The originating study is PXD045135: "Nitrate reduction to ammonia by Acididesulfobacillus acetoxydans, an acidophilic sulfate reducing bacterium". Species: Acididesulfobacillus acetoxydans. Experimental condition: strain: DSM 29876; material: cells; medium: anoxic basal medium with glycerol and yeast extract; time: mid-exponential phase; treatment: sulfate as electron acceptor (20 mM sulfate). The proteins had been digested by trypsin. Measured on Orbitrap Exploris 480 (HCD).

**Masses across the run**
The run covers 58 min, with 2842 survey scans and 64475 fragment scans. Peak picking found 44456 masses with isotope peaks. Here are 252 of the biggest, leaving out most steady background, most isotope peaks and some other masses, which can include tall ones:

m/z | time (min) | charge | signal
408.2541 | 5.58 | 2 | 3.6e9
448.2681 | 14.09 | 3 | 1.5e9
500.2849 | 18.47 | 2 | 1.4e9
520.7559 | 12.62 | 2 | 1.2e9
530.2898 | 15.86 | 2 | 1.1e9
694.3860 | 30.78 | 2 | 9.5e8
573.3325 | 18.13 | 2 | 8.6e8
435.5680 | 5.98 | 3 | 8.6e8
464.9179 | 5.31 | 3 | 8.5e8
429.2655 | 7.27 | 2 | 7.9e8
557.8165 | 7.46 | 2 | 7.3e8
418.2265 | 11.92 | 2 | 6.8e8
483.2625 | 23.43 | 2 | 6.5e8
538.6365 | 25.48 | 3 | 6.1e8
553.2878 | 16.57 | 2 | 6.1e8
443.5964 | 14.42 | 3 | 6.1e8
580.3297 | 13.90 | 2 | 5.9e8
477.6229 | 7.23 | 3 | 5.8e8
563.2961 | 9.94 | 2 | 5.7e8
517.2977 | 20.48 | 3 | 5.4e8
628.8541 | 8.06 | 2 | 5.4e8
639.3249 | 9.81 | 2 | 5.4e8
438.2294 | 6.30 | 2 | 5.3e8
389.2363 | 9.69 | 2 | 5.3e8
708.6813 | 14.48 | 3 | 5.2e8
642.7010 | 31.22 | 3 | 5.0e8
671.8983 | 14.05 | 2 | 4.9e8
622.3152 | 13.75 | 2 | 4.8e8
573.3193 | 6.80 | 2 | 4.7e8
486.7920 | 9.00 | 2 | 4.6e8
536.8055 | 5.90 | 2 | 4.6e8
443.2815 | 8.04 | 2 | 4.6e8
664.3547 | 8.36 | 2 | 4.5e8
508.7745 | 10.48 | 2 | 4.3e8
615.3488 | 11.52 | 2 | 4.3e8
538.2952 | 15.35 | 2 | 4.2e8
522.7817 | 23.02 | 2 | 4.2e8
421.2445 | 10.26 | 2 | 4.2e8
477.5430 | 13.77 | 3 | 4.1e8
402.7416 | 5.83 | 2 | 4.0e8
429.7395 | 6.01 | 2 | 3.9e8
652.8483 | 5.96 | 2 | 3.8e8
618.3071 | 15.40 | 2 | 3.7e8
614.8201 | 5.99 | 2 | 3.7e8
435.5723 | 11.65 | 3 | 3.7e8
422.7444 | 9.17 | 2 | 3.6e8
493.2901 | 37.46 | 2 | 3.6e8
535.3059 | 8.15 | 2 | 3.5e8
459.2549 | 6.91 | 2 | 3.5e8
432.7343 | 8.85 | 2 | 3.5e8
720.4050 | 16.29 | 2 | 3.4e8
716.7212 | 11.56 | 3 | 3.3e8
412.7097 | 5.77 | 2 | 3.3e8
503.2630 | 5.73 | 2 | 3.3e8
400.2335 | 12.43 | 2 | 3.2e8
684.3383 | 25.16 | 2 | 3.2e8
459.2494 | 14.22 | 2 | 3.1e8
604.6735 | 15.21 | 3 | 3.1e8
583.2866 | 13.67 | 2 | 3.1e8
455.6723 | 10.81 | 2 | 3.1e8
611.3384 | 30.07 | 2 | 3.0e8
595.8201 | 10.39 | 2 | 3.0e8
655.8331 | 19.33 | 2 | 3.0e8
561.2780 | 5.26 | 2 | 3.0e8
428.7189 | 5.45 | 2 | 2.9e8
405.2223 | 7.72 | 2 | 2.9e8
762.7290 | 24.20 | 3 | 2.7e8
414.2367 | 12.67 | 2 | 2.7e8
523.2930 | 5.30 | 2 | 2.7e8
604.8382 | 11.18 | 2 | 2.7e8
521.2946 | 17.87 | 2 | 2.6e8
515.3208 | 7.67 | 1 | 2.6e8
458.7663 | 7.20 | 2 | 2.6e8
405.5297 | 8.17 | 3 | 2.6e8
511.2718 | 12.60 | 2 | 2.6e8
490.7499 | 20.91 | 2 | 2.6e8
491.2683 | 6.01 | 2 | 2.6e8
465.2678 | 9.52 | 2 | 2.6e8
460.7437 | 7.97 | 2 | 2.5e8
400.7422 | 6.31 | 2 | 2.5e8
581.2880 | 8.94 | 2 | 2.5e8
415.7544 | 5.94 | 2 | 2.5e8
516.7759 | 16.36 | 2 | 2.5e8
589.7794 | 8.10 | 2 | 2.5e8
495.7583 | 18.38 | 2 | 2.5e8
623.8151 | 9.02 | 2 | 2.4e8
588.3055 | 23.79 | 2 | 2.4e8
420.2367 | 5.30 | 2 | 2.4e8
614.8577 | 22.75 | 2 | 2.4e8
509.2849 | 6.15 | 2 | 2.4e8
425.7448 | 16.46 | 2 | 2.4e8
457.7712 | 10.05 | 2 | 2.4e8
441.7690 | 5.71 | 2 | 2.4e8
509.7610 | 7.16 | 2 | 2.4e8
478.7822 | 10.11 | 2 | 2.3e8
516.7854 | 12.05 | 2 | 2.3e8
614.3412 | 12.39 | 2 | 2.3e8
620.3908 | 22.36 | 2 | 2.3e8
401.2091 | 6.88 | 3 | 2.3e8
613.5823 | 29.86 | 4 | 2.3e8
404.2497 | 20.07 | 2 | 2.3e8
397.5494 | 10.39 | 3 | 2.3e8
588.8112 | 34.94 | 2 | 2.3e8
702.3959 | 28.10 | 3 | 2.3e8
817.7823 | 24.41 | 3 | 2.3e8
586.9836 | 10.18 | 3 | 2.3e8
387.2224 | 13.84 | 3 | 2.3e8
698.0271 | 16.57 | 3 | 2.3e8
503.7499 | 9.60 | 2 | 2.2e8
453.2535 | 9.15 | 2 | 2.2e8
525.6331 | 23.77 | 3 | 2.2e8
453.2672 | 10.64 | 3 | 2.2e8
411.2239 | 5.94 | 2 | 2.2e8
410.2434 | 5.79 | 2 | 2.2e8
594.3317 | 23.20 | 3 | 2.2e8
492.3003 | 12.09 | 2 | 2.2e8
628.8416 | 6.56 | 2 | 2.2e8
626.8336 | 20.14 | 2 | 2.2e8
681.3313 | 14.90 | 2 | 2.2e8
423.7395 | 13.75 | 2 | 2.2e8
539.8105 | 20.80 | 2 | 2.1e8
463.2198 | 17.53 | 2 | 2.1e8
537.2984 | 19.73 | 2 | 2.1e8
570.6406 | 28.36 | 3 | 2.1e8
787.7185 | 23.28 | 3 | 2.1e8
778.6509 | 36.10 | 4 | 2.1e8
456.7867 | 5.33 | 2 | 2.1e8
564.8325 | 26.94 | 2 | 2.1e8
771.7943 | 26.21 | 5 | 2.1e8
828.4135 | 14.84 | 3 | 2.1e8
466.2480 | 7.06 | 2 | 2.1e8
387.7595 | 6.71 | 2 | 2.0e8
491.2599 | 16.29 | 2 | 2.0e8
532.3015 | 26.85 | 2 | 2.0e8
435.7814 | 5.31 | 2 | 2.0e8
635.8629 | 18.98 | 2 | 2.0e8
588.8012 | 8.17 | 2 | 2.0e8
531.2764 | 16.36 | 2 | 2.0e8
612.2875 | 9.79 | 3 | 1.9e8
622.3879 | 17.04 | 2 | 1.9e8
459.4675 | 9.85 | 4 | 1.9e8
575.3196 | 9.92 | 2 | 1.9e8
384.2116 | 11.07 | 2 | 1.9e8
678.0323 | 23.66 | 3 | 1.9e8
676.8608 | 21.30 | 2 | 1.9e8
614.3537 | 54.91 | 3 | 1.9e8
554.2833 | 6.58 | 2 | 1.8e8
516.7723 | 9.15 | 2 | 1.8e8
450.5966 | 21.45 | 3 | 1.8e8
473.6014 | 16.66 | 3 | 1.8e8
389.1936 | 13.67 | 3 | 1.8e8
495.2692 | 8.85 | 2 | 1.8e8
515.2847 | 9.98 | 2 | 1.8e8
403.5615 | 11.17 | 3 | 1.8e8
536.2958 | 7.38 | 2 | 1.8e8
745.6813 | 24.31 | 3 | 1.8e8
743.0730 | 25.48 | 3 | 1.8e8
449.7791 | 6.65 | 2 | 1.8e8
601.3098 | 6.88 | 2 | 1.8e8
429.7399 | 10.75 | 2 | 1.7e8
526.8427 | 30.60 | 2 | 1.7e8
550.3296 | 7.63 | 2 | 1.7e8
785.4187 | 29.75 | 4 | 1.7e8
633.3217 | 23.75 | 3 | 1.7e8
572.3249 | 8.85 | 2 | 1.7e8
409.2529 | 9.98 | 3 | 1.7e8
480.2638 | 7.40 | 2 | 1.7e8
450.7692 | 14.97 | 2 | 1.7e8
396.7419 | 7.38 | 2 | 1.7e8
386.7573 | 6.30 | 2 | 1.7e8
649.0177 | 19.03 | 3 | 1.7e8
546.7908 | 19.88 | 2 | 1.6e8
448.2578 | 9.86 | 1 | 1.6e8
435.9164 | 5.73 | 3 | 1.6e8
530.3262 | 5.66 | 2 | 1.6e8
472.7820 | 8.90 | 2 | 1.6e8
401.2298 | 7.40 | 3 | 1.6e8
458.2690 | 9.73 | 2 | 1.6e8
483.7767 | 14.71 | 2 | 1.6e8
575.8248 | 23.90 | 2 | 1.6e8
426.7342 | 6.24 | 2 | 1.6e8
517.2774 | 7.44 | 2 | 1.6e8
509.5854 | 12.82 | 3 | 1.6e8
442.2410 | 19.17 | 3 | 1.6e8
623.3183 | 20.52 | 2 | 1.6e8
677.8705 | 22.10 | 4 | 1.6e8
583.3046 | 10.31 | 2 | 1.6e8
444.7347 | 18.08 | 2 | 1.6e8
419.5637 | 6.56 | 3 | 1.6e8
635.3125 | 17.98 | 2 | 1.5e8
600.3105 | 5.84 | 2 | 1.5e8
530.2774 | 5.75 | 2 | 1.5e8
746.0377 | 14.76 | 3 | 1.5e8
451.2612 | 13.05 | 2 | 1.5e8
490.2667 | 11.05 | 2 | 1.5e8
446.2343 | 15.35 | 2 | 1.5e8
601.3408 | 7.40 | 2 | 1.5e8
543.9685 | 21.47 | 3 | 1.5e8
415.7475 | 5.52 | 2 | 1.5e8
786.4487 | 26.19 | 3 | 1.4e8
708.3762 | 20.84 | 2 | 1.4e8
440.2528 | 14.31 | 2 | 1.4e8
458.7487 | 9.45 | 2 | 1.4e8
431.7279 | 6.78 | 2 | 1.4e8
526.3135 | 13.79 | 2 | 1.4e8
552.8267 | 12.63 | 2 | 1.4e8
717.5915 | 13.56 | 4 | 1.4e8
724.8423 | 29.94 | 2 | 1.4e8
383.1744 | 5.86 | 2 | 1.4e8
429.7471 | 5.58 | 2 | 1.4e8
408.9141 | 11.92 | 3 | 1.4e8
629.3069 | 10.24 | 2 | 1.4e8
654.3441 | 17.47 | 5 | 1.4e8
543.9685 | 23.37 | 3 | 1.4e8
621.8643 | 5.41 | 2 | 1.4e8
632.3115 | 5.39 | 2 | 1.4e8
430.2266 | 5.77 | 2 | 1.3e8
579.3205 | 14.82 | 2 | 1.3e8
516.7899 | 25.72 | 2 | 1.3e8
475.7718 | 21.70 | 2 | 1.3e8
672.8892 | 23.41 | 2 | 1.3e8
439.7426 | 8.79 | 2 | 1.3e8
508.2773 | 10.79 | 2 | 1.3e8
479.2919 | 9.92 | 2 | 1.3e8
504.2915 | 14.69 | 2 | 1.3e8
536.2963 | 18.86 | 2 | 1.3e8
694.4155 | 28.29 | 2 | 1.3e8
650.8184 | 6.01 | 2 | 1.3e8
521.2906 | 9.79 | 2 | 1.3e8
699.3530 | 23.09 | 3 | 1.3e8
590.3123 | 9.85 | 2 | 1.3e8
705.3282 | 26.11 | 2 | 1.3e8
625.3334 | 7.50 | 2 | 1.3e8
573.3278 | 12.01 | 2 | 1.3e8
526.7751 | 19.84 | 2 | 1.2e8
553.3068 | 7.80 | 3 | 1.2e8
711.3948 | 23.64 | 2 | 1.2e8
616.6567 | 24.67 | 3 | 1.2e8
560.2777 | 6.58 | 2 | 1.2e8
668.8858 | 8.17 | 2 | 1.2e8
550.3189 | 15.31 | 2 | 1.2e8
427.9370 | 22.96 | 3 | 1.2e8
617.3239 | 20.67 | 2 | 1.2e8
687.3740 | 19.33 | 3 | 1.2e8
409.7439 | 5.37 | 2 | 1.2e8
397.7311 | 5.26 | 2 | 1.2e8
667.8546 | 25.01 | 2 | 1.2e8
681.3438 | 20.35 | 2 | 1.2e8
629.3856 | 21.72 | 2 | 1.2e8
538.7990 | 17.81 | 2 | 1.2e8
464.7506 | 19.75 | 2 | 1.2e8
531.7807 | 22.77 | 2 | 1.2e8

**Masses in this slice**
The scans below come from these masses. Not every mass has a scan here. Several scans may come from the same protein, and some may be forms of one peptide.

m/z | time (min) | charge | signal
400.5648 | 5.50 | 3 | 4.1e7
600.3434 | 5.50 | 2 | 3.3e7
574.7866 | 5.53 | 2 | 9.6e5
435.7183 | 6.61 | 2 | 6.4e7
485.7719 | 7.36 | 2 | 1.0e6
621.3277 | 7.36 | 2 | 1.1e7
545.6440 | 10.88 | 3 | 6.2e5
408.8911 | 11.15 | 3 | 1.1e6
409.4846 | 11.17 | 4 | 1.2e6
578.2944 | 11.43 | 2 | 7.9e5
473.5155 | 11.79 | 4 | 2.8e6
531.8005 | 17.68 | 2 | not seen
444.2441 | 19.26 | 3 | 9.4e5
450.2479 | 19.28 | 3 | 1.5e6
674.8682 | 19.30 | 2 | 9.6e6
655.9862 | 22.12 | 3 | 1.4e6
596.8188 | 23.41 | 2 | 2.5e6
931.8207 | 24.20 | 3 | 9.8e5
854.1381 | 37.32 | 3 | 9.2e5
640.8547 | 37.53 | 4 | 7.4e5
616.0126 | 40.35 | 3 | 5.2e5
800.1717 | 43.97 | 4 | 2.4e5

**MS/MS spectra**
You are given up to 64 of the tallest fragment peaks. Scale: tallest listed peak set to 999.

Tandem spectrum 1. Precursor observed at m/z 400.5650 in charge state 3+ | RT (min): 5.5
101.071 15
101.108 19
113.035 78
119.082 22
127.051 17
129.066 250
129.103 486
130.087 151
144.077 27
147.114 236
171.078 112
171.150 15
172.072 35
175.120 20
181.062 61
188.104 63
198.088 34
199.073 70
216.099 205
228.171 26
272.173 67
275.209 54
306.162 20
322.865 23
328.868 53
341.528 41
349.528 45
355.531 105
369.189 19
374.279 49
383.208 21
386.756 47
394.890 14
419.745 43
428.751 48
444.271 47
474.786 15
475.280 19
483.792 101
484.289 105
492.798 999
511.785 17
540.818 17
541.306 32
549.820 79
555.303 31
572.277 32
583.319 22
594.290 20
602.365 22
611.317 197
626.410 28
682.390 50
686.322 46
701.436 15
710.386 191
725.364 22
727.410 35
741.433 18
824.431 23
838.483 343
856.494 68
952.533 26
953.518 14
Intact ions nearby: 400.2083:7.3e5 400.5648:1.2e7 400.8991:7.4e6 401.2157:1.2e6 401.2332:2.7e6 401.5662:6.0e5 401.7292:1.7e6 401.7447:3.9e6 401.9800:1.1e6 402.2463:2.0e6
Likeliest peptide: TNPDRLEVKK
Match confidence: near certain, 99%
Source protein: Large ribosomal subunit protein bL33 (rpmG, A0A8S0XAM7)
Ion assignments: {"y8^2": 492.798, "y1-H2O": 129.103, "y1": 147.114, "b2": 216.099, "int(PDRLE)": 611.317, "int(PDRLEV)": 710.386, "y1-NH3": 130.087, "y8-NH3^2": 484.289, "y8-H2O^2": 483.792, "y9^2": 549.820, "b2-NH3": 199.073, "a2": 188.104, "y2": 275.209, "y8^3": 328.868, "y3": 374.279, "y6^2": 386.756, "y7^2": 444.271, "b2-H2O": 198.088, "y9-NH3^2": 541.306, "int(VK)": 228.171, "imm K": 101.108, "int(PDR)": 369.189, "y9-H2O^2": 540.818, "parent-NH3^3": 394.890}

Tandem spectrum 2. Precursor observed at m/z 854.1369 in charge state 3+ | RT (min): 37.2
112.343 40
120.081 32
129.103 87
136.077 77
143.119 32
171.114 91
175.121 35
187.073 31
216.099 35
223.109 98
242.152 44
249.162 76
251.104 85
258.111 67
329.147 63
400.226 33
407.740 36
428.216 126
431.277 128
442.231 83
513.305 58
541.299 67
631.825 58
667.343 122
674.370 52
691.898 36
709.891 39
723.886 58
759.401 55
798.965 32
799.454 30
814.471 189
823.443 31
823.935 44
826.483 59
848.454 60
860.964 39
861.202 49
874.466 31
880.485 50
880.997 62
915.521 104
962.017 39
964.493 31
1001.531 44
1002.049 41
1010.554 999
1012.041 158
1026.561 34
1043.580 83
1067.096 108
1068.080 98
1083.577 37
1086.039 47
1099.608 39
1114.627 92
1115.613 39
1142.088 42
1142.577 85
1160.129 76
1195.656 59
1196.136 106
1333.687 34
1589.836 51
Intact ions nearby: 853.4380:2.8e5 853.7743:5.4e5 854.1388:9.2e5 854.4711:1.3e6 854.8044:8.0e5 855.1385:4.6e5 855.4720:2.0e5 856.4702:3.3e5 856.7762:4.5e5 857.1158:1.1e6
Likeliest peptide: VAAGEIPYYITPIIERVEDKQR
Match confidence: very likely, 90%
Source protein: Methyl-accepting chemotaxis (MCP) signaling domain protein (DEACI_0302, A0A8S0X739)
Ion assignments: {"y16^2": 1010.554, "y3": 431.277, "b5": 428.216, "y17^2": 1067.096, "b2": 171.114, "imm Y": 136.077, "y19^2": 1160.129, "b6": 541.299, "int(AGE)": 258.111, "int(AAGE)": 329.147, "parent-NH3^3": 848.454, "y20^2": 1195.656, "a6": 513.305, "y14^2": 880.485, "b3": 242.152, "y16-H2O^2": 1001.531, "y16-NH3^2": 1002.049, "y15^2": 962.017, "y11^2": 691.898, "y1": 175.121, "a2": 143.119, "y13^2": 798.965, "b9": 964.493, "int(GE)": 187.073}
Likely interfering peptide: SYIDKARELGEALAQTPEIQSIK/3 at m/z 854.13, with b2 251.104, y7 814.471, y8 915.521, y9 1043.580, b12 1333.687

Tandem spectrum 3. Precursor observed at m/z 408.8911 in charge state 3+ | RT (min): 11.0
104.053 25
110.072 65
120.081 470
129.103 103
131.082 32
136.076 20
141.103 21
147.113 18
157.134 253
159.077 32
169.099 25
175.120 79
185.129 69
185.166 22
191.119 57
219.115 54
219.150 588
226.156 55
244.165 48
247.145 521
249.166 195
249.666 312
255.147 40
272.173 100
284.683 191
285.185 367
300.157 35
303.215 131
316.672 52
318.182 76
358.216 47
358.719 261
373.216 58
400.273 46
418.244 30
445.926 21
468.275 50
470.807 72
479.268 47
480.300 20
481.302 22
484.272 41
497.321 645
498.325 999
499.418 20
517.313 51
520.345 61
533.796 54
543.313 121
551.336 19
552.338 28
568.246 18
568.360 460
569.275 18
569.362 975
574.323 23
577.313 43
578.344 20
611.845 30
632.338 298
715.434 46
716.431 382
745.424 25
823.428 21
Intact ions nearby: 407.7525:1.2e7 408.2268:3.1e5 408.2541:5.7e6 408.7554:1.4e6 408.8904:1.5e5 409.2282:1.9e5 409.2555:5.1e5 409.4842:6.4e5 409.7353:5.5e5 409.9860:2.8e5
Likeliest peptide: ASMGHLRDLPK
Match confidence: very likely, 90%
Source protein: DNA topoisomerase 1 (topA, A0A8S0X0G0)
Ion assignments: {"y1-H2O": 129.103, "imm H": 110.072, "y2-H2O": 226.156, "y9^2": 533.796, "y8^2": 468.275, "y2": 244.165, "y10^2": 577.313, "b2": 159.077, "a2": 131.082, "imm M": 104.053, "y1": 147.113}

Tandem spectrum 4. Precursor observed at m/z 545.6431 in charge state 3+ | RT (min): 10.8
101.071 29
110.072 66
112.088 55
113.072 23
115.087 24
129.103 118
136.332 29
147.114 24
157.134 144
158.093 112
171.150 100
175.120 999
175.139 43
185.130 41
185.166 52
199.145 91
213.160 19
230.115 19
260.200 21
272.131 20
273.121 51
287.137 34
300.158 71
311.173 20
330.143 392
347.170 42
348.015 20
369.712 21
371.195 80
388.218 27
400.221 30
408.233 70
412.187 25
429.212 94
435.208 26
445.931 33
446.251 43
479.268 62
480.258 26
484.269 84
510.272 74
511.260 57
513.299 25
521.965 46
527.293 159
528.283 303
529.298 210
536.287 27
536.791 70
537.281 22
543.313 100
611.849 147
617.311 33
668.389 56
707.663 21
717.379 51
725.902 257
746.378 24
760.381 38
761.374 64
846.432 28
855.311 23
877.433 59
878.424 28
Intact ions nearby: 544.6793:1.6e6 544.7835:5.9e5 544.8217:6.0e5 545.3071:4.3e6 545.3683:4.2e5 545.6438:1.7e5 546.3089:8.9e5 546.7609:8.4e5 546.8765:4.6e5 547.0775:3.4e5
Likeliest peptide: AIDLHKVEAQQARR
Match confidence: very likely, 90%
Source protein: DNA topoisomerase 1 (topA, A0A8S0X0G0)
Ion assignments: {"y1": 175.120, "y12^2": 725.902, "y10^2": 611.849, "a2": 157.134, "y1-NH3": 158.093, "y9^2": 543.313, "y12^3": 484.269, "b3": 300.158, "imm H": 110.072, "y8^2": 479.268, "y11^2": 668.389, "imm R-NH3": 112.088, "y13^3": 521.965, "b2": 185.130, "y11^3": 445.931, "imm Q": 101.071}

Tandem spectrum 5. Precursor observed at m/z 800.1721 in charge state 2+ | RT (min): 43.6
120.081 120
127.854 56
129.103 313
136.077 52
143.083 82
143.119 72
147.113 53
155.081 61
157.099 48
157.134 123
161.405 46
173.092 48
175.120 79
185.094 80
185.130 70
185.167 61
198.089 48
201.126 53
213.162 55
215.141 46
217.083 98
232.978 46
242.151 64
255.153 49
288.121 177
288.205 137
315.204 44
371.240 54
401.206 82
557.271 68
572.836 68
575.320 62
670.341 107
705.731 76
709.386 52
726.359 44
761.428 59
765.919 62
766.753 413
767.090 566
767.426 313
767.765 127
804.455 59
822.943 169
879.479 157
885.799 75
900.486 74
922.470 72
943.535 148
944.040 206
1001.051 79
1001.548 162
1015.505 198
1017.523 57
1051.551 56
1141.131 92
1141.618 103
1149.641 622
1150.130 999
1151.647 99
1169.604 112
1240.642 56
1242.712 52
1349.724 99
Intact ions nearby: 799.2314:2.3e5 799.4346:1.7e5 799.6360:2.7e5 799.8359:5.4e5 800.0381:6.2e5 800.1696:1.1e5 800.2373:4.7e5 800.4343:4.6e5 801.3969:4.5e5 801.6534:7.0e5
Likeliest peptide: unknown

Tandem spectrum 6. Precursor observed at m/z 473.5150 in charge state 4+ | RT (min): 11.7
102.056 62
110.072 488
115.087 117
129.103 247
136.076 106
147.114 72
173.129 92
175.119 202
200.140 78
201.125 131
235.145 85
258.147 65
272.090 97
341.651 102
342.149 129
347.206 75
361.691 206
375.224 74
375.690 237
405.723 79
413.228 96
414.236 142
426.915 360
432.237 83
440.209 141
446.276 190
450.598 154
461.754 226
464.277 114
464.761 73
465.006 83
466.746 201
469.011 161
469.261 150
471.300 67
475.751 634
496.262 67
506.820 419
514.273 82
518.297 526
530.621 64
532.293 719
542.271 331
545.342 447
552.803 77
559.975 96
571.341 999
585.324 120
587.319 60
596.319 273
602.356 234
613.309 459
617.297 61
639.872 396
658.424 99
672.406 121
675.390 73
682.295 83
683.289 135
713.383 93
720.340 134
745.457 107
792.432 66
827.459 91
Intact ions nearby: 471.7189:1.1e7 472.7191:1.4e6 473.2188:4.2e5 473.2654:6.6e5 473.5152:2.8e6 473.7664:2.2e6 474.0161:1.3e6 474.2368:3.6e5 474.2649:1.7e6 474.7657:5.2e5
Likeliest peptide: GRAQEAHEAIRPTSVLR
Match confidence: near certain, 99%
Source protein: DNA topoisomerase 1 (topA, A0A8S0X0G0)
Ion assignments: {"y10^2": 571.341, "imm H": 110.072, "b6": 613.309, "y9^2": 506.820, "y11^2": 639.872, "y11^3": 426.915, "b5": 542.271, "b7^2": 375.690, "y1": 175.119, "parent-H2O^4": 469.011, "y12^3": 450.598, "parent-NH3^4": 469.261, "b8^2": 440.209, "y6": 672.406, "y15^3": 559.975, "b4": 413.228, "a5": 514.273, "y12^2": 675.390, "y8^2": 471.300, "imm E": 102.056}

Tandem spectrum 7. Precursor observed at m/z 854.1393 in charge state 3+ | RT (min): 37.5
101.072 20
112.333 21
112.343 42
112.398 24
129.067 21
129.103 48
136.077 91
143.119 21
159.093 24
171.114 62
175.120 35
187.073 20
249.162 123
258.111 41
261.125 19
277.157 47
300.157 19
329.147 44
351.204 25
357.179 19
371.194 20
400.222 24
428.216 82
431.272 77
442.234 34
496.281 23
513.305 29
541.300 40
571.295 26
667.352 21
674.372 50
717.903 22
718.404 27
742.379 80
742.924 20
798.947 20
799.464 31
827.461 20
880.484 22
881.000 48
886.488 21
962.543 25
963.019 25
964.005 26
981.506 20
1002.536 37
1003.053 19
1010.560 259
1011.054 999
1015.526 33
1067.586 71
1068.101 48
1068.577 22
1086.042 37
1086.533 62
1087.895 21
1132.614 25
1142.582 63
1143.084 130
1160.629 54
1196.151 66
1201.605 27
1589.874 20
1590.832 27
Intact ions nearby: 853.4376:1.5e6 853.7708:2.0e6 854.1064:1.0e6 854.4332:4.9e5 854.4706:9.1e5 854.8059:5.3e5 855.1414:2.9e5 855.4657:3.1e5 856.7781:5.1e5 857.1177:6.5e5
Same precursor as scan 2 and at about the same time. Shared peaks include that scan's b2, b5, b6, y1, y3, y13^2, y14^2 and y16^2.
Likeliest peptide: VAAGEIPYYITPIIERVEDKQR
Match confidence: very likely, 90%
Source protein: Methyl-accepting chemotaxis (MCP) signaling domain protein (DEACI_0302, A0A8S0X739)
Ion assignments: {"y16^2": 1010.560, "imm Y": 136.077, "b5": 428.216, "y3": 431.272, "b2": 171.114, "b6": 541.300, "y1": 175.120, "a6": 513.305, "a5": 400.222, "y14^2": 880.484, "a2": 143.119, "y13^2": 798.947, "imm Q": 101.072}

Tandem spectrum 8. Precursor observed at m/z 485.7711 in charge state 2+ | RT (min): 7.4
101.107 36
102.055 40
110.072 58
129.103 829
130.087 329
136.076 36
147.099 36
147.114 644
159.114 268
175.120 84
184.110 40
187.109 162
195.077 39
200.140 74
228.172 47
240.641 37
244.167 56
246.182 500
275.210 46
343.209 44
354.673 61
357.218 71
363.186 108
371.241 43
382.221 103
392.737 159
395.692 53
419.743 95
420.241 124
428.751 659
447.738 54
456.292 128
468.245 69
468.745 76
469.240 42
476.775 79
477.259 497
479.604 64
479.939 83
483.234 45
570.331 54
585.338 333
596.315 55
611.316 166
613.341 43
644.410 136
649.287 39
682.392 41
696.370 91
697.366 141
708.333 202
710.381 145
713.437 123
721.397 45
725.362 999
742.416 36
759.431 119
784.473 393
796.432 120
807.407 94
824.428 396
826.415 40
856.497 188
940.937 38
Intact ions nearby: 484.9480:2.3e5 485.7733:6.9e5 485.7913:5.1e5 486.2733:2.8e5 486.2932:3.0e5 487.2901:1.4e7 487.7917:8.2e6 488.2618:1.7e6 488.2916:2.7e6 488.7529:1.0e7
Likeliest peptide: NPDRLEVK
Match confidence: near certain, 99%
Source protein: Large ribosomal subunit protein bL33 (rpmG, A0A8S0XAM7)
Ion assignments: {"b6": 725.362, "y1-H2O": 129.103, "y7^2": 428.751, "y1": 147.114, "y2": 246.182, "parent-NH3^2": 477.259, "b7": 824.428, "y1-NH3": 130.087, "b6-NH3": 708.333, "y7": 856.497, "int(PDRLE)": 611.316, "a6": 697.366, "y5": 644.410, "y7-NH3^2": 420.241, "a7": 796.432, "y6": 759.431, "b6^2": 363.186, "y7-H2O^2": 419.743, "b7-NH3": 807.407, "parent-H2O^2": 476.775, "y3-H2O": 357.218, "b6-NH3^2": 354.673, "b5": 596.315, "y2-H2O": 228.172, "b4": 483.234, "imm E": 102.055, "a2": 184.110, "b2-NH3": 195.077, "y6-NH3": 742.416, "imm K": 101.107}

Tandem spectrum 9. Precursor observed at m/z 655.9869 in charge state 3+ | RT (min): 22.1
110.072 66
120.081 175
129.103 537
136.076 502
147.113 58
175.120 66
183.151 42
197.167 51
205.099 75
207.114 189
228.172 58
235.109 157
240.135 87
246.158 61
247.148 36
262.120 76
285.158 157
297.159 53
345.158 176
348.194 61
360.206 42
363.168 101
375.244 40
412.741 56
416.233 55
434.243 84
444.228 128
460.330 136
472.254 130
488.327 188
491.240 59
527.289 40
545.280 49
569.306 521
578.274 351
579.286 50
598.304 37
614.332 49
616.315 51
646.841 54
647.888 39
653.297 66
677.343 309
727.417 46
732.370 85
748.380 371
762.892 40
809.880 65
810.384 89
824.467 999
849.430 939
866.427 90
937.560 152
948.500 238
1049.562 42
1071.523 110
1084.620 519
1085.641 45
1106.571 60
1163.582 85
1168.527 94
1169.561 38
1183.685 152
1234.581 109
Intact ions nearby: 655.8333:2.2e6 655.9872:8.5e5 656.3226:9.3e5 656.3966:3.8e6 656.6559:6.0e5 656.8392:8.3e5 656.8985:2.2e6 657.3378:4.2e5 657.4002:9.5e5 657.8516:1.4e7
Likeliest peptide: AYILAEHGSEYYPPEAR
Match confidence: near certain, 99%
Source protein: DNA topoisomerase 1 (topA, A0A8S0X0G0)
Ion assignments: {"y5": 569.306, "imm Y": 136.076, "a2": 207.114, "b2": 235.109, "y5^2": 285.158, "y4": 472.254, "b10": 1071.523, "b11": 1234.581, "y10": 1168.527, "y15^2": 866.427, "y14^2+i": 810.384, "y6": 732.370, "y1": 175.120, "y11^2": 653.297, "imm H": 110.072, "y14^2": 809.880, "y2": 246.158, "b3": 348.194}
Likely interfering peptide: FGGTVTAVSMGGAR/2 at m/z 655.83, with b2 205.099, b3 262.120, b4 363.168, y5 491.240, y6 578.274, y7 677.343, y8 748.380, y9 849.430, y10 948.500, y12 1106.571, y13 1163.582

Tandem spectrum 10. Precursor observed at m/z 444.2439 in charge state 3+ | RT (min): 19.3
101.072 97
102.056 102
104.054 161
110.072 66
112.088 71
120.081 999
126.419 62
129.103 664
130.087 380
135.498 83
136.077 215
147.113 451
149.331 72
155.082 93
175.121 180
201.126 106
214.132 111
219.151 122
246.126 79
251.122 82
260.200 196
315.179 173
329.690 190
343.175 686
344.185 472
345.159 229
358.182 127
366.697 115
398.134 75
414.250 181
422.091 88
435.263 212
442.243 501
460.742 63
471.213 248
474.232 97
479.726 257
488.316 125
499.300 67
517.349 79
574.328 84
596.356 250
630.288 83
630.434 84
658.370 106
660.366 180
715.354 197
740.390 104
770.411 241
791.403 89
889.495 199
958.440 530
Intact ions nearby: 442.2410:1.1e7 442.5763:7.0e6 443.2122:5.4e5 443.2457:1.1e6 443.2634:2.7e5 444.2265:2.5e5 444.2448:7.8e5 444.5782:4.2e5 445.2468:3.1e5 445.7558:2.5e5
Likeliest peptide: RGEVFS[Dehydrated]GQDIIK
Match confidence: very likely, 85%
Source protein: Glutamate synthase large subunit domain 1 stand-alone protein (DEACI_1340, A0A8S0XVY5)
Ion assignments: {"imm F": 120.081, "b3": 343.175, "y1-H2O": 129.103, "b9": 958.440, "b4": 442.243, "y1": 147.113, "y1-NH3": 130.087, "b9^2": 479.726, "b9-NH3^2": 471.213, "y8": 889.495, "b7": 715.354, "y2": 260.200, "a4": 414.250, "a3": 315.179, "b7^2": 358.182, "y4": 488.316, "b2": 214.132, "imm E": 102.056, "imm Q": 101.072, "imm R-NH3": 112.088}

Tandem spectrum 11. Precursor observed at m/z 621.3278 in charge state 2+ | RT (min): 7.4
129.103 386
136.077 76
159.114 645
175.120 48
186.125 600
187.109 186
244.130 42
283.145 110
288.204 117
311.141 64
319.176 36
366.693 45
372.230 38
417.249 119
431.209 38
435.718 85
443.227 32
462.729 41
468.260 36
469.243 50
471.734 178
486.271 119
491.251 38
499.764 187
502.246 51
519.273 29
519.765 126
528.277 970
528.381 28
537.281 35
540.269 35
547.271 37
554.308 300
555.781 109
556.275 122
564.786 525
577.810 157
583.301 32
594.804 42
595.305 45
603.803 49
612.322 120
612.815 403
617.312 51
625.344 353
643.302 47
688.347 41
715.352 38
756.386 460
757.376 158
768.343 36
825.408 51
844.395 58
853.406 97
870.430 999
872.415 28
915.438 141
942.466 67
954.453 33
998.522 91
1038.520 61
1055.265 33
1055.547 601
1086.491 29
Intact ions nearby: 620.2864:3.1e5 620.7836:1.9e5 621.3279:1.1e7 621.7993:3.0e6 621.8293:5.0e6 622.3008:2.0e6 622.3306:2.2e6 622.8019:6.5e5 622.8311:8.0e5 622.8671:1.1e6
Likeliest peptide: SVGKNMAHERI
Match confidence: near certain, 99%
Source protein: Cytochrome b561, bacterial/Ni-hydrogenase (DEACI_0832, A0A8S0X3K9)
Ion assignments: {"y7": 870.430, "y9^2": 528.277, "a2": 159.114, "y9": 1055.547, "int(GK)": 186.125, "y6": 756.386, "parent-NH3^2": 612.815, "y5": 625.344, "y4": 554.308, "y8^2": 499.764, "b2": 187.109, "y10^2": 577.810, "y9-NH3^2": 519.765, "parent-H2O^2": 612.322, "b5": 486.271, "y3": 417.249, "y2": 288.204, "b10^2": 555.781, "y7-NH3": 853.406, "y8": 998.522, "y7^2": 435.718, "y9-NH3": 1038.520, "b8": 825.408, "b6": 617.312, "b5-NH3": 469.243, "b3": 244.130, "b7": 688.347, "b4": 372.230, "int(GKNM)": 431.209, "y8-NH3^2": 491.251, "b10-NH3^2": 547.271, "b5-H2O": 468.260, "y4-NH3": 537.281, "b9": 954.453, "y9-H2O^2": 519.273}

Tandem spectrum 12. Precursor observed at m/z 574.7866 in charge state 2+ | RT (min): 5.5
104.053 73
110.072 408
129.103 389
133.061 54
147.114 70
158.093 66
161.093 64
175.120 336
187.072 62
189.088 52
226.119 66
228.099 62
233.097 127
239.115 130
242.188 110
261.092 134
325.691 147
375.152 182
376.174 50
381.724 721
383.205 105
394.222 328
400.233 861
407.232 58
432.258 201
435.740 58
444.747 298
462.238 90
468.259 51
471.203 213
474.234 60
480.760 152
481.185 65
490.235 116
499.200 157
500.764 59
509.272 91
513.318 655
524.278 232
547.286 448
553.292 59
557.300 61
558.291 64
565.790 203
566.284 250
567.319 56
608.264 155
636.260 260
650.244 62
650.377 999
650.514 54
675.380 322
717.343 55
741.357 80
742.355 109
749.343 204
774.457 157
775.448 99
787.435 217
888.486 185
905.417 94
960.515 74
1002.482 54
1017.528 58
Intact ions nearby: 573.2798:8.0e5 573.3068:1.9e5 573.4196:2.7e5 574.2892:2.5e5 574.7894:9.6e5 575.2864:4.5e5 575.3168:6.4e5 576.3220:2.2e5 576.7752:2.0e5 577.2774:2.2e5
Likeliest peptide: METHHLPQR
Match confidence: near certain, 99%
Source protein: Cytochrome b561, bacterial/Ni-hydrogenase (DEACI_0832, A0A8S0X3K9)
Ion assignments: {"y5": 650.377, "y3": 400.233, "y4": 513.318, "imm H": 110.072, "y1": 175.120, "y6^2": 394.222, "y7^2": 444.747, "b5": 636.260, "y6": 787.435, "a4": 471.203, "b6": 749.343, "y7": 888.486, "b4": 499.200, "a5": 608.264, "y5^2": 325.691, "b2": 261.092, "int(TH)": 239.115, "a2": 233.097, "y3-NH3": 383.205, "y8^2": 509.272, "imm M": 104.053, "y1-NH3": 158.093, "int(PQ)": 226.119, "b4-H2O": 481.185, "y7-H2O^2": 435.740, "y8": 1017.528, "int(THH)": 376.174}
Likely interfering peptide: STGEVVINSSR/2 at m/z 574.80, with b2 189.088, b4 375.152, y6 675.380, y7 774.457, y9 960.515

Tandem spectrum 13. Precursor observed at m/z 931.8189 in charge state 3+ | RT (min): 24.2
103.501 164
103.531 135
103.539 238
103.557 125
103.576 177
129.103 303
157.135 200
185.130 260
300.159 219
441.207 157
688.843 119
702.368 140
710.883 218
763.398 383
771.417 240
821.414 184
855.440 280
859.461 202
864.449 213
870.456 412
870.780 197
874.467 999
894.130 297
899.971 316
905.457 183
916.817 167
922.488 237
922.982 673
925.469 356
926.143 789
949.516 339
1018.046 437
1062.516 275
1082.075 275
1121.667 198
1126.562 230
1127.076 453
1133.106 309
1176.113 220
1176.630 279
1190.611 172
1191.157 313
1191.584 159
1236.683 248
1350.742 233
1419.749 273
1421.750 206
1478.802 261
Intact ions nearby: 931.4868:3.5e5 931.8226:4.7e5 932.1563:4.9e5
Likeliest peptide: LAEQSTQHVQEIRNNLGGITEGIER as its M+1 isotope
Match confidence: very likely, 85%
Source protein: Methyl-accepting chemotaxis (MCP) signaling domain protein (DEACI_0302, A0A8S0X739)
Ion assignments: {"y8": 874.467, "b16-NH3^2": 922.982, "y18^2": 1018.046, "y17^2": 949.516, "y16^2": 899.971, "y19^2": 1082.075, "b2": 185.130, "b16-H2O^2": 922.488, "y21^2": 1176.113, "int(EGI)": 300.159, "a2": 157.135}

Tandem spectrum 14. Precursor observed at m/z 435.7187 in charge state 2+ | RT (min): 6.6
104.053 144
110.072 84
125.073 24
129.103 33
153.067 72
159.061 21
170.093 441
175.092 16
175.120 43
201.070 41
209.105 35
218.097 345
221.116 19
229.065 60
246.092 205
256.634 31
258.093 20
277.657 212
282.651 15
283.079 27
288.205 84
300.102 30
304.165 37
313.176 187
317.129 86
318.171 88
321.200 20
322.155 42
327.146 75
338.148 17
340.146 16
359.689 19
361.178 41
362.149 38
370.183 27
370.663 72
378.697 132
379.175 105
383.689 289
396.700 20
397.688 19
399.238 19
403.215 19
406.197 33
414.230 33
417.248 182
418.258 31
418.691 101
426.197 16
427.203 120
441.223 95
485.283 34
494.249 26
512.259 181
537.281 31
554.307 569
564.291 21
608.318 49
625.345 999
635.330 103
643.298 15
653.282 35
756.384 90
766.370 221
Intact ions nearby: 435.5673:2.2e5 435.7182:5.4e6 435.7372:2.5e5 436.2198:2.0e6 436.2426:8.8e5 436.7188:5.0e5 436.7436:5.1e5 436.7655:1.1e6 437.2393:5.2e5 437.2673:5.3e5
Relative to scan 11, this peptide measures about 371.22 Da lighter. The peaks in common include that scan's y2, y3, y4, y5 and y6. Shifted by that mass: scan 11's b6 to 246.092 (b2 here), b7 to 317.129 (b3 here).
Likeliest peptide: NMAHERI
Match confidence: near certain, 99%
Source protein: Cytochrome b561, bacterial/Ni-hydrogenase (DEACI_0832, A0A8S0X3K9)
Ion assignments: {"y5": 625.345, "y4": 554.307, "a2": 218.097, "y4^2": 277.657, "b2": 246.092, "y5^2": 313.176, "y3": 417.248, "imm M": 104.053, "y6^2": 378.697, "parent-NH3^2": 427.203, "y6": 756.384, "b3": 317.129, "y2": 288.205, "imm H": 110.072, "b2-NH3": 229.065, "y5-NH3": 608.318, "int(AH)": 209.105, "y4-NH3": 537.281, "b3-NH3": 300.102, "y6-NH3^2": 370.183, "int(AHER)": 494.249, "y3-H2O": 399.238, "int(AHE)": 338.148, "int(MAH)": 340.146}

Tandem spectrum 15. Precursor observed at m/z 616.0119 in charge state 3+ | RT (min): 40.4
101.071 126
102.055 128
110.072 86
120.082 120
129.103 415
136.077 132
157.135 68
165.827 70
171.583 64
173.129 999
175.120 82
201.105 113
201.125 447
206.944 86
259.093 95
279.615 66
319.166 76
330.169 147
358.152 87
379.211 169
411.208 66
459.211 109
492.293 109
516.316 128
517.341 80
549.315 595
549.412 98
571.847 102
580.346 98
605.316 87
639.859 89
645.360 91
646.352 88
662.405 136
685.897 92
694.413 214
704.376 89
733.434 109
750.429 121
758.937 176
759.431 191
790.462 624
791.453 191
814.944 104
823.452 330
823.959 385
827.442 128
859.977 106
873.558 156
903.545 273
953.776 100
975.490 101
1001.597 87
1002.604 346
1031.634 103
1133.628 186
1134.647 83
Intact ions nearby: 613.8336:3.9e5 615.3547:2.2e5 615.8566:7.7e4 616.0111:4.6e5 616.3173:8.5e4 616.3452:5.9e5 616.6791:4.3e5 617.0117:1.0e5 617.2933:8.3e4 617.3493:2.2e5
Likeliest peptide: SLEEVEQKLGALGLGFR
Match confidence: near certain, 99%
Source protein: DNA-directed RNA polymerase subunit alpha (rpoA, A0A8S0W1Z5)
Ion assignments: {"a2": 173.129, "y8": 790.462, "y5": 549.315, "b2": 201.125, "y15^2+i": 823.959, "y15^2": 823.452, "y9": 903.545, "y13^2": 694.413, "y14^2": 758.937, "y3": 379.211, "b3": 330.169, "y6": 662.405, "y10^2": 516.316, "b16-H2O^2": 827.442, "imm E": 102.055, "imm Q": 101.071, "y14-NH3^2": 750.429, "imm F": 120.082, "y7": 733.434, "b4": 459.211, "y4": 492.293, "y15-NH3^2": 814.944, "y10": 1031.634, "y11-NH3^2": 571.847, "y11^2": 580.346, "int(EE)": 259.093, "y13-NH3^2": 685.897, "y6-NH3": 645.360, "y1": 175.120}

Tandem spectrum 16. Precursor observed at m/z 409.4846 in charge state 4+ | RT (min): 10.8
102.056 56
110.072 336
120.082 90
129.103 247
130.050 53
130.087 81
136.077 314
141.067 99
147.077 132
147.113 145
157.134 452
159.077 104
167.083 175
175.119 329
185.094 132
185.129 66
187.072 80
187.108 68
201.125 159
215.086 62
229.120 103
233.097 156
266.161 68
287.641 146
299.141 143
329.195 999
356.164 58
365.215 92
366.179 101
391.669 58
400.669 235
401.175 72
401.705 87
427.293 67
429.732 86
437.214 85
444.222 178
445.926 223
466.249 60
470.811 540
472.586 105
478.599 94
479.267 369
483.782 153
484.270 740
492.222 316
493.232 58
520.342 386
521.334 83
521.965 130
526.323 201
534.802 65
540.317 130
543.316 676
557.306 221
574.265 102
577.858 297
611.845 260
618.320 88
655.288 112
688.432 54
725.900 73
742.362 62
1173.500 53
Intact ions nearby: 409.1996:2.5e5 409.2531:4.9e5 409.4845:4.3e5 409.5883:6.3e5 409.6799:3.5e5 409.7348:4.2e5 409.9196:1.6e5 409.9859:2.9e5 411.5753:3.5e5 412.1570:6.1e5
The same neutral mass as scan 4, in a different charge state and at about the same time. Shared peaks include scan 4's y1, y8^2, y9^2, y10^2, y11^3, y12^2, y12^3 and y13^3.
Likeliest peptide: AIDLHKVEAQQARR
Match confidence: near certain, 99%
Source protein: DNA topoisomerase 1 (topA, A0A8S0X0G0)
Ion assignments: {"y12^3": 484.270, "y9^2": 543.316, "a2": 157.134, "y8^2": 479.267, "imm H": 110.072, "y1": 175.119, "y10^2": 611.845, "y11^3": 445.926, "y13^3": 521.965, "int(DLH)": 366.179, "y6^2": 365.215, "y7^2": 429.732, "y12^2": 725.900, "b2": 185.129, "y9-NH3^2": 534.802, "imm E": 102.056}

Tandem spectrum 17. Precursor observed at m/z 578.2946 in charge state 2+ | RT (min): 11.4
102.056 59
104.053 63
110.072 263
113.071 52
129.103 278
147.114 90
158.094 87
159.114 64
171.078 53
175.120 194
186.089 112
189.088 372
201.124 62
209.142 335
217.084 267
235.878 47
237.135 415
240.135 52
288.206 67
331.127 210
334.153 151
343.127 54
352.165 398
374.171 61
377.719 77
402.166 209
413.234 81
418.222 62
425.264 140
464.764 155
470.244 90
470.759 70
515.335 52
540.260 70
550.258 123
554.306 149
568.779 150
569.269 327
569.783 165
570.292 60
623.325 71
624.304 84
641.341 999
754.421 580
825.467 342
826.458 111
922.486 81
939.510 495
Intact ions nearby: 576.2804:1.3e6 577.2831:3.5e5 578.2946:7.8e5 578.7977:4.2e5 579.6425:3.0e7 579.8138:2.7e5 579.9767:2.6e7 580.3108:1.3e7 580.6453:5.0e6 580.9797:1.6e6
Likeliest peptide: SENALSEHLR
Match confidence: near certain, 99%
Source protein: Methyl-accepting chemotaxis (MCP) signaling domain protein (DEACI_0302, A0A8S0X739)
Ion assignments: {"y5": 641.341, "y6": 754.421, "y8": 939.510, "a2": 189.088, "y7": 825.467, "b2": 217.084, "imm H": 110.072, "b3": 331.127, "b4": 402.166, "y1": 175.120, "parent-NH3^2": 569.783, "y4": 554.306, "y3": 425.264, "int(NA)": 186.089, "y1-NH3": 158.094, "y8-NH3": 922.486, "y7^2": 413.234, "y6^2": 377.719, "y5-H2O": 623.325, "y2": 288.206, "int(LS)": 201.124, "a4": 374.171, "imm E": 102.056}

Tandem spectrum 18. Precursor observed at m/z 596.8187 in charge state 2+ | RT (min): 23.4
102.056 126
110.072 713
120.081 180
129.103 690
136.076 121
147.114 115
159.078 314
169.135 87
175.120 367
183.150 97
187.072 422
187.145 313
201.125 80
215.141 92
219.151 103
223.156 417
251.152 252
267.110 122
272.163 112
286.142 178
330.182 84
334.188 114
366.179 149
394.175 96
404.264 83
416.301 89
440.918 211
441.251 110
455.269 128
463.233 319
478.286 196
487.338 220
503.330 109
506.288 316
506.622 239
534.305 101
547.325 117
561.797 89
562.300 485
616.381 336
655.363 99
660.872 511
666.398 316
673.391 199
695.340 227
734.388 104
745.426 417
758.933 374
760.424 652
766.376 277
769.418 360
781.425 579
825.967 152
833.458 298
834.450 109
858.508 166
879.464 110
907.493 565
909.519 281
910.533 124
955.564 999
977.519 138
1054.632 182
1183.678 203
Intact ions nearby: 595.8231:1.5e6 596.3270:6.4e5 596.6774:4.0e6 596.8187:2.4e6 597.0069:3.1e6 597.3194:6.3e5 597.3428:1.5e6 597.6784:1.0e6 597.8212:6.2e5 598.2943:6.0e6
Likeliest peptide: GEVFSGQDIIK
Match confidence: near certain, 99%
Source protein: Glutamate synthase large subunit domain 1 stand-alone protein (DEACI_1340, A0A8S0XVY5)
Ion assignments: {"y1-H2O": 129.103, "y7": 760.424, "y8": 907.493, "b2": 187.072, "a2": 159.078, "y6": 673.391, "imm F": 120.081, "b3": 286.142, "imm E": 102.056, "y1": 147.114}
Likely interfering peptide: HIEVTDALKDYVTKR/3 at m/z 596.66, with y1 175.120, b2 251.152, y3 404.264, y4 503.330, y5 666.398, b6 695.340, b7 766.376, y6 781.425, b8 879.464, y7 909.519

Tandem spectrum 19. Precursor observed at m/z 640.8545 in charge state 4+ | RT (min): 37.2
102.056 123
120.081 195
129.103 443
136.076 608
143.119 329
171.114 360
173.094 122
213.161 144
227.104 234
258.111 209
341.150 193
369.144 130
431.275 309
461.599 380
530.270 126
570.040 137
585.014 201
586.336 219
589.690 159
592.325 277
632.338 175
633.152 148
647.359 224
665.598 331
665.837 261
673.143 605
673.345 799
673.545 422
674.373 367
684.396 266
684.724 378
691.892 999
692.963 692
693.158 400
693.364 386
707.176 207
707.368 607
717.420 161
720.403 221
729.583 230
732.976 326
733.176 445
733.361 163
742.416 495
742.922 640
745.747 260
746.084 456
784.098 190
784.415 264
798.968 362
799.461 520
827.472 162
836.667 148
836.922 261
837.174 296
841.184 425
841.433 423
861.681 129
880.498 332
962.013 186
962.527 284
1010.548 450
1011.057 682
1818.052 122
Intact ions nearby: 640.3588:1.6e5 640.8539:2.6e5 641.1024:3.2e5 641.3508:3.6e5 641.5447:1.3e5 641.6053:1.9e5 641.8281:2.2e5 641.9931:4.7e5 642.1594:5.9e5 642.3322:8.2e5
The same neutral mass as scan 2, in a different charge state and at about the same time. Shared peaks include scan 2's b2, y3, y11^2, y13^2, y14^2, y15^2 and y16^2.
Likeliest peptide: VAAGEIPYYITPIIERVEDKQR
Match confidence: very likely, 90%
Source protein: Methyl-accepting chemotaxis (MCP) signaling domain protein (DEACI_0302, A0A8S0X739)
Ion assignments: {"y11^2": 691.892, "y16^2+i": 1011.057, "y12^2+i": 742.922, "imm Y": 136.076, "y12^2": 742.416, "y16^2": 1010.548, "y11^3": 461.599, "y13^2": 798.968, "b2": 171.114, "y14^2": 880.498, "a2": 143.119, "y3": 431.275, "int(AGE)": 258.111, "y15^2": 962.013, "imm E": 102.056}

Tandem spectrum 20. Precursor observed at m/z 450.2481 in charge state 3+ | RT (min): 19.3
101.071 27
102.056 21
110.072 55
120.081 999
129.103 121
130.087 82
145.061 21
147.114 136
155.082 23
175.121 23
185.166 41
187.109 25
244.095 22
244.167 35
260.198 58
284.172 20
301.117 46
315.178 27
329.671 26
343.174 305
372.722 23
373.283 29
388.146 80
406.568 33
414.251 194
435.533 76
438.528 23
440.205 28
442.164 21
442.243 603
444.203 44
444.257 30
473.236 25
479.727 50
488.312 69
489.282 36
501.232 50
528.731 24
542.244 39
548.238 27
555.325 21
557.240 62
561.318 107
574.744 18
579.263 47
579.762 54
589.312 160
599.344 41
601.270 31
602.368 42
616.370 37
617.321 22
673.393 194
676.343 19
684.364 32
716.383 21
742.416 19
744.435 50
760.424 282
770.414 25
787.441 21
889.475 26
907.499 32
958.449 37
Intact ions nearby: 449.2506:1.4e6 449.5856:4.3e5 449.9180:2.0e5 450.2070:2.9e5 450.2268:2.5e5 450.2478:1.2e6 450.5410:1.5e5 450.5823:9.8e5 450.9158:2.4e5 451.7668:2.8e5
Relative to scan 10, this peptide measures about 18.01 Da heavier. Shared peaks include that scan's b3, b4, y1, y2 and y4. Shifted by that mass: scan 10's y8 to 907.499.
Likeliest peptide: RGEVFSGQDIIK
Match confidence: near certain, 99%
Source protein: Glutamate synthase large subunit domain 1 stand-alone protein (DEACI_1340, A0A8S0XVY5)
Ion assignments: {"imm F": 120.081, "b4": 442.243, "b3": 343.174, "y7": 760.424, "y6": 673.393, "a4": 414.251, "b5": 589.312, "y1": 147.114, "y1-H2O": 129.103, "a5": 561.318, "y1-NH3": 130.087, "int(SGQD)": 388.146, "y4": 488.312, "y2": 260.198, "b9-H2O^2": 479.727, "int(GQD)": 301.117, "y5-NH3": 599.344, "b9-H2O": 958.449, "y5": 616.370, "y8": 907.499, "y3": 373.283, "imm Q": 101.071, "a3": 315.178, "b6-H2O^2": 329.671, "y8-H2O": 889.475, "int(QD)": 244.095, "int(SG)": 145.061, "imm E": 102.056, "b6": 676.343, "y7-H2O": 742.416}

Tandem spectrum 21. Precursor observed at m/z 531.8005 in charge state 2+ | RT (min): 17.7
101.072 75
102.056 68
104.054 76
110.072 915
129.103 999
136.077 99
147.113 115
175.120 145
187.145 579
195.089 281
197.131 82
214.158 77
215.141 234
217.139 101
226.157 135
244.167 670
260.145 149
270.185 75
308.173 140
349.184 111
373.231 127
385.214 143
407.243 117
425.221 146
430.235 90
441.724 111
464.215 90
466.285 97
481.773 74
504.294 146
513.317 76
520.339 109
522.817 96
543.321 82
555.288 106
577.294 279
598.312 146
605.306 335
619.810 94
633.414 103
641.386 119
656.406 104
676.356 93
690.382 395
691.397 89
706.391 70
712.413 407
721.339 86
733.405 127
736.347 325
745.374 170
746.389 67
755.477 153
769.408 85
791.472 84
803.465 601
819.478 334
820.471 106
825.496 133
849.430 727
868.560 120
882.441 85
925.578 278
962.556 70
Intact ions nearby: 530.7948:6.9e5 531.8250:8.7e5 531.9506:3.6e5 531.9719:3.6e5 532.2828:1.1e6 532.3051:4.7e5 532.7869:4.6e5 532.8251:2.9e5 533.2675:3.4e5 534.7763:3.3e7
Likeliest peptide: MKLILDSSR
Match confidence: very likely, 90%
Source protein: 4Fe-4S dicluster domain (DEACI_1280, A0A8S0XVV7)
Ion assignments: {"y7": 803.465, "y6": 690.382, "y5": 577.294, "b2": 260.145, "y1": 175.120, "b3": 373.231, "y3": 349.184, "y8^2": 466.285, "y4": 464.215, "imm M": 104.054}
Likely interfering peptide: HGIVLLGEPK/2 at m/z 531.82, with y1 147.113, b2 195.089, y2 244.167, b3 308.173, b4 407.243, y4 430.235, b6 633.414, y6 656.406, b8 819.478, y8 868.560, y9 925.578

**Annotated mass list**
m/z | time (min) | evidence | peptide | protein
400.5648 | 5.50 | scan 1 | TNPDRLEVKK | rpmG
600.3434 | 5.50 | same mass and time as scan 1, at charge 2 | TNPDRLEVKK | rpmG
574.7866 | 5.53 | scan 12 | METHHLPQR | Cytochrome b561, bacterial/Ni-hydrogenase (A0A8S0X3K9)
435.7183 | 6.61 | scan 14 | NMAHERI | Cytochrome b561, bacterial/Ni-hydrogenase (A0A8S0X3K9)
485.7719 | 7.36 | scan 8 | NPDRLEVK | rpmG
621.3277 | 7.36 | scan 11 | SVGKNMAHERI | Cytochrome b561, bacterial/Ni-hydrogenase (A0A8S0X3K9)
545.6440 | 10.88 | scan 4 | AIDLHKVEAQQARR | topA
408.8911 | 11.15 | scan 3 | ASMGHLRDLPK | topA
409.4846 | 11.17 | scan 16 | AIDLHKVEAQQARR | topA
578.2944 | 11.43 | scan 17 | SENALSEHLR | Methyl-accepting chemotaxis (MCP) signaling domain protein (A0A8S0X739)
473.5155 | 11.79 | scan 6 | GRAQEAHEAIRPTSVLR | topA
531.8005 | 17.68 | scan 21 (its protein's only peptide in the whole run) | MKLILDSSR | 4Fe-4S dicluster domain (A0A8S0XVV7) (rests on one peptide)
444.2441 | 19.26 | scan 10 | RGEVFS[Dehydrated]GQDIIK | Glutamate synthase large subunit domain 1 stand-alone protein (A0A8S0XVY5)
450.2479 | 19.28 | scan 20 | RGEVFSGQDIIK | Glutamate synthase large subunit domain 1 stand-alone protein (A0A8S0XVY5)
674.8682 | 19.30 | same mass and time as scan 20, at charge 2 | RGEVFSGQDIIK | Glutamate synthase large subunit domain 1 stand-alone protein (A0A8S0XVY5)
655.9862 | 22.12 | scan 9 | AYILAEHGSEYYPPEAR | topA
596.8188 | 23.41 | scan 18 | GEVFSGQDIIK | Glutamate synthase large subunit domain 1 stand-alone protein (A0A8S0XVY5)
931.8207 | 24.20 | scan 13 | LAEQSTQHVQEIRNNLGGITEGIER as its M+1 isotope | Methyl-accepting chemotaxis (MCP) signaling domain protein (A0A8S0X739)
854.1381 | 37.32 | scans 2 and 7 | VAAGEIPYYITPIIERVEDKQR | Methyl-accepting chemotaxis (MCP) signaling domain protein (A0A8S0X739)
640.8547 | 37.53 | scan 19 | VAAGEIPYYITPIIERVEDKQR | Methyl-accepting chemotaxis (MCP) signaling domain protein (A0A8S0X739)
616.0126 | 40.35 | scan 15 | SLEEVEQKLGALGLGFR | rpoA
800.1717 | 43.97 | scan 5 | unassigned | -

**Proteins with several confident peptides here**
- Scans 1 and 8: 2 peptides of Large ribosomal subunit protein bL33 (rpmG, A0A8S0XAM7). These scans cover residues 25-34 of its 49 residues.
- Scans 2, 7, 13, 17 and 19: 3 peptides of Methyl-accepting chemotaxis (MCP) signaling domain protein (DEACI_0302, A0A8S0X739). These scans cover residues 275-299, 303-312 and 483-504 of its 566 residues.
- Scans 3, 4, 6, 9 and 16: 4 peptides of DNA topoisomerase 1 (topA, A0A8S0X0G0). These scans cover residues 29-39, 127-140, 316-332 and 338-354 of its 700 residues.
- Scans 10, 18 and 20: 2 peptides of Glutamate synthase large subunit domain 1 stand-alone protein (DEACI_1340, A0A8S0XVY5). These scans cover residues 22-33 of its 364 residues.
- Scans 11, 12 and 14: 3 peptides of Cytochrome b561, bacterial/Ni-hydrogenase (DEACI_0832, A0A8S0X3K9). These scans cover residues 1-9 and 189-199 of its 199 residues.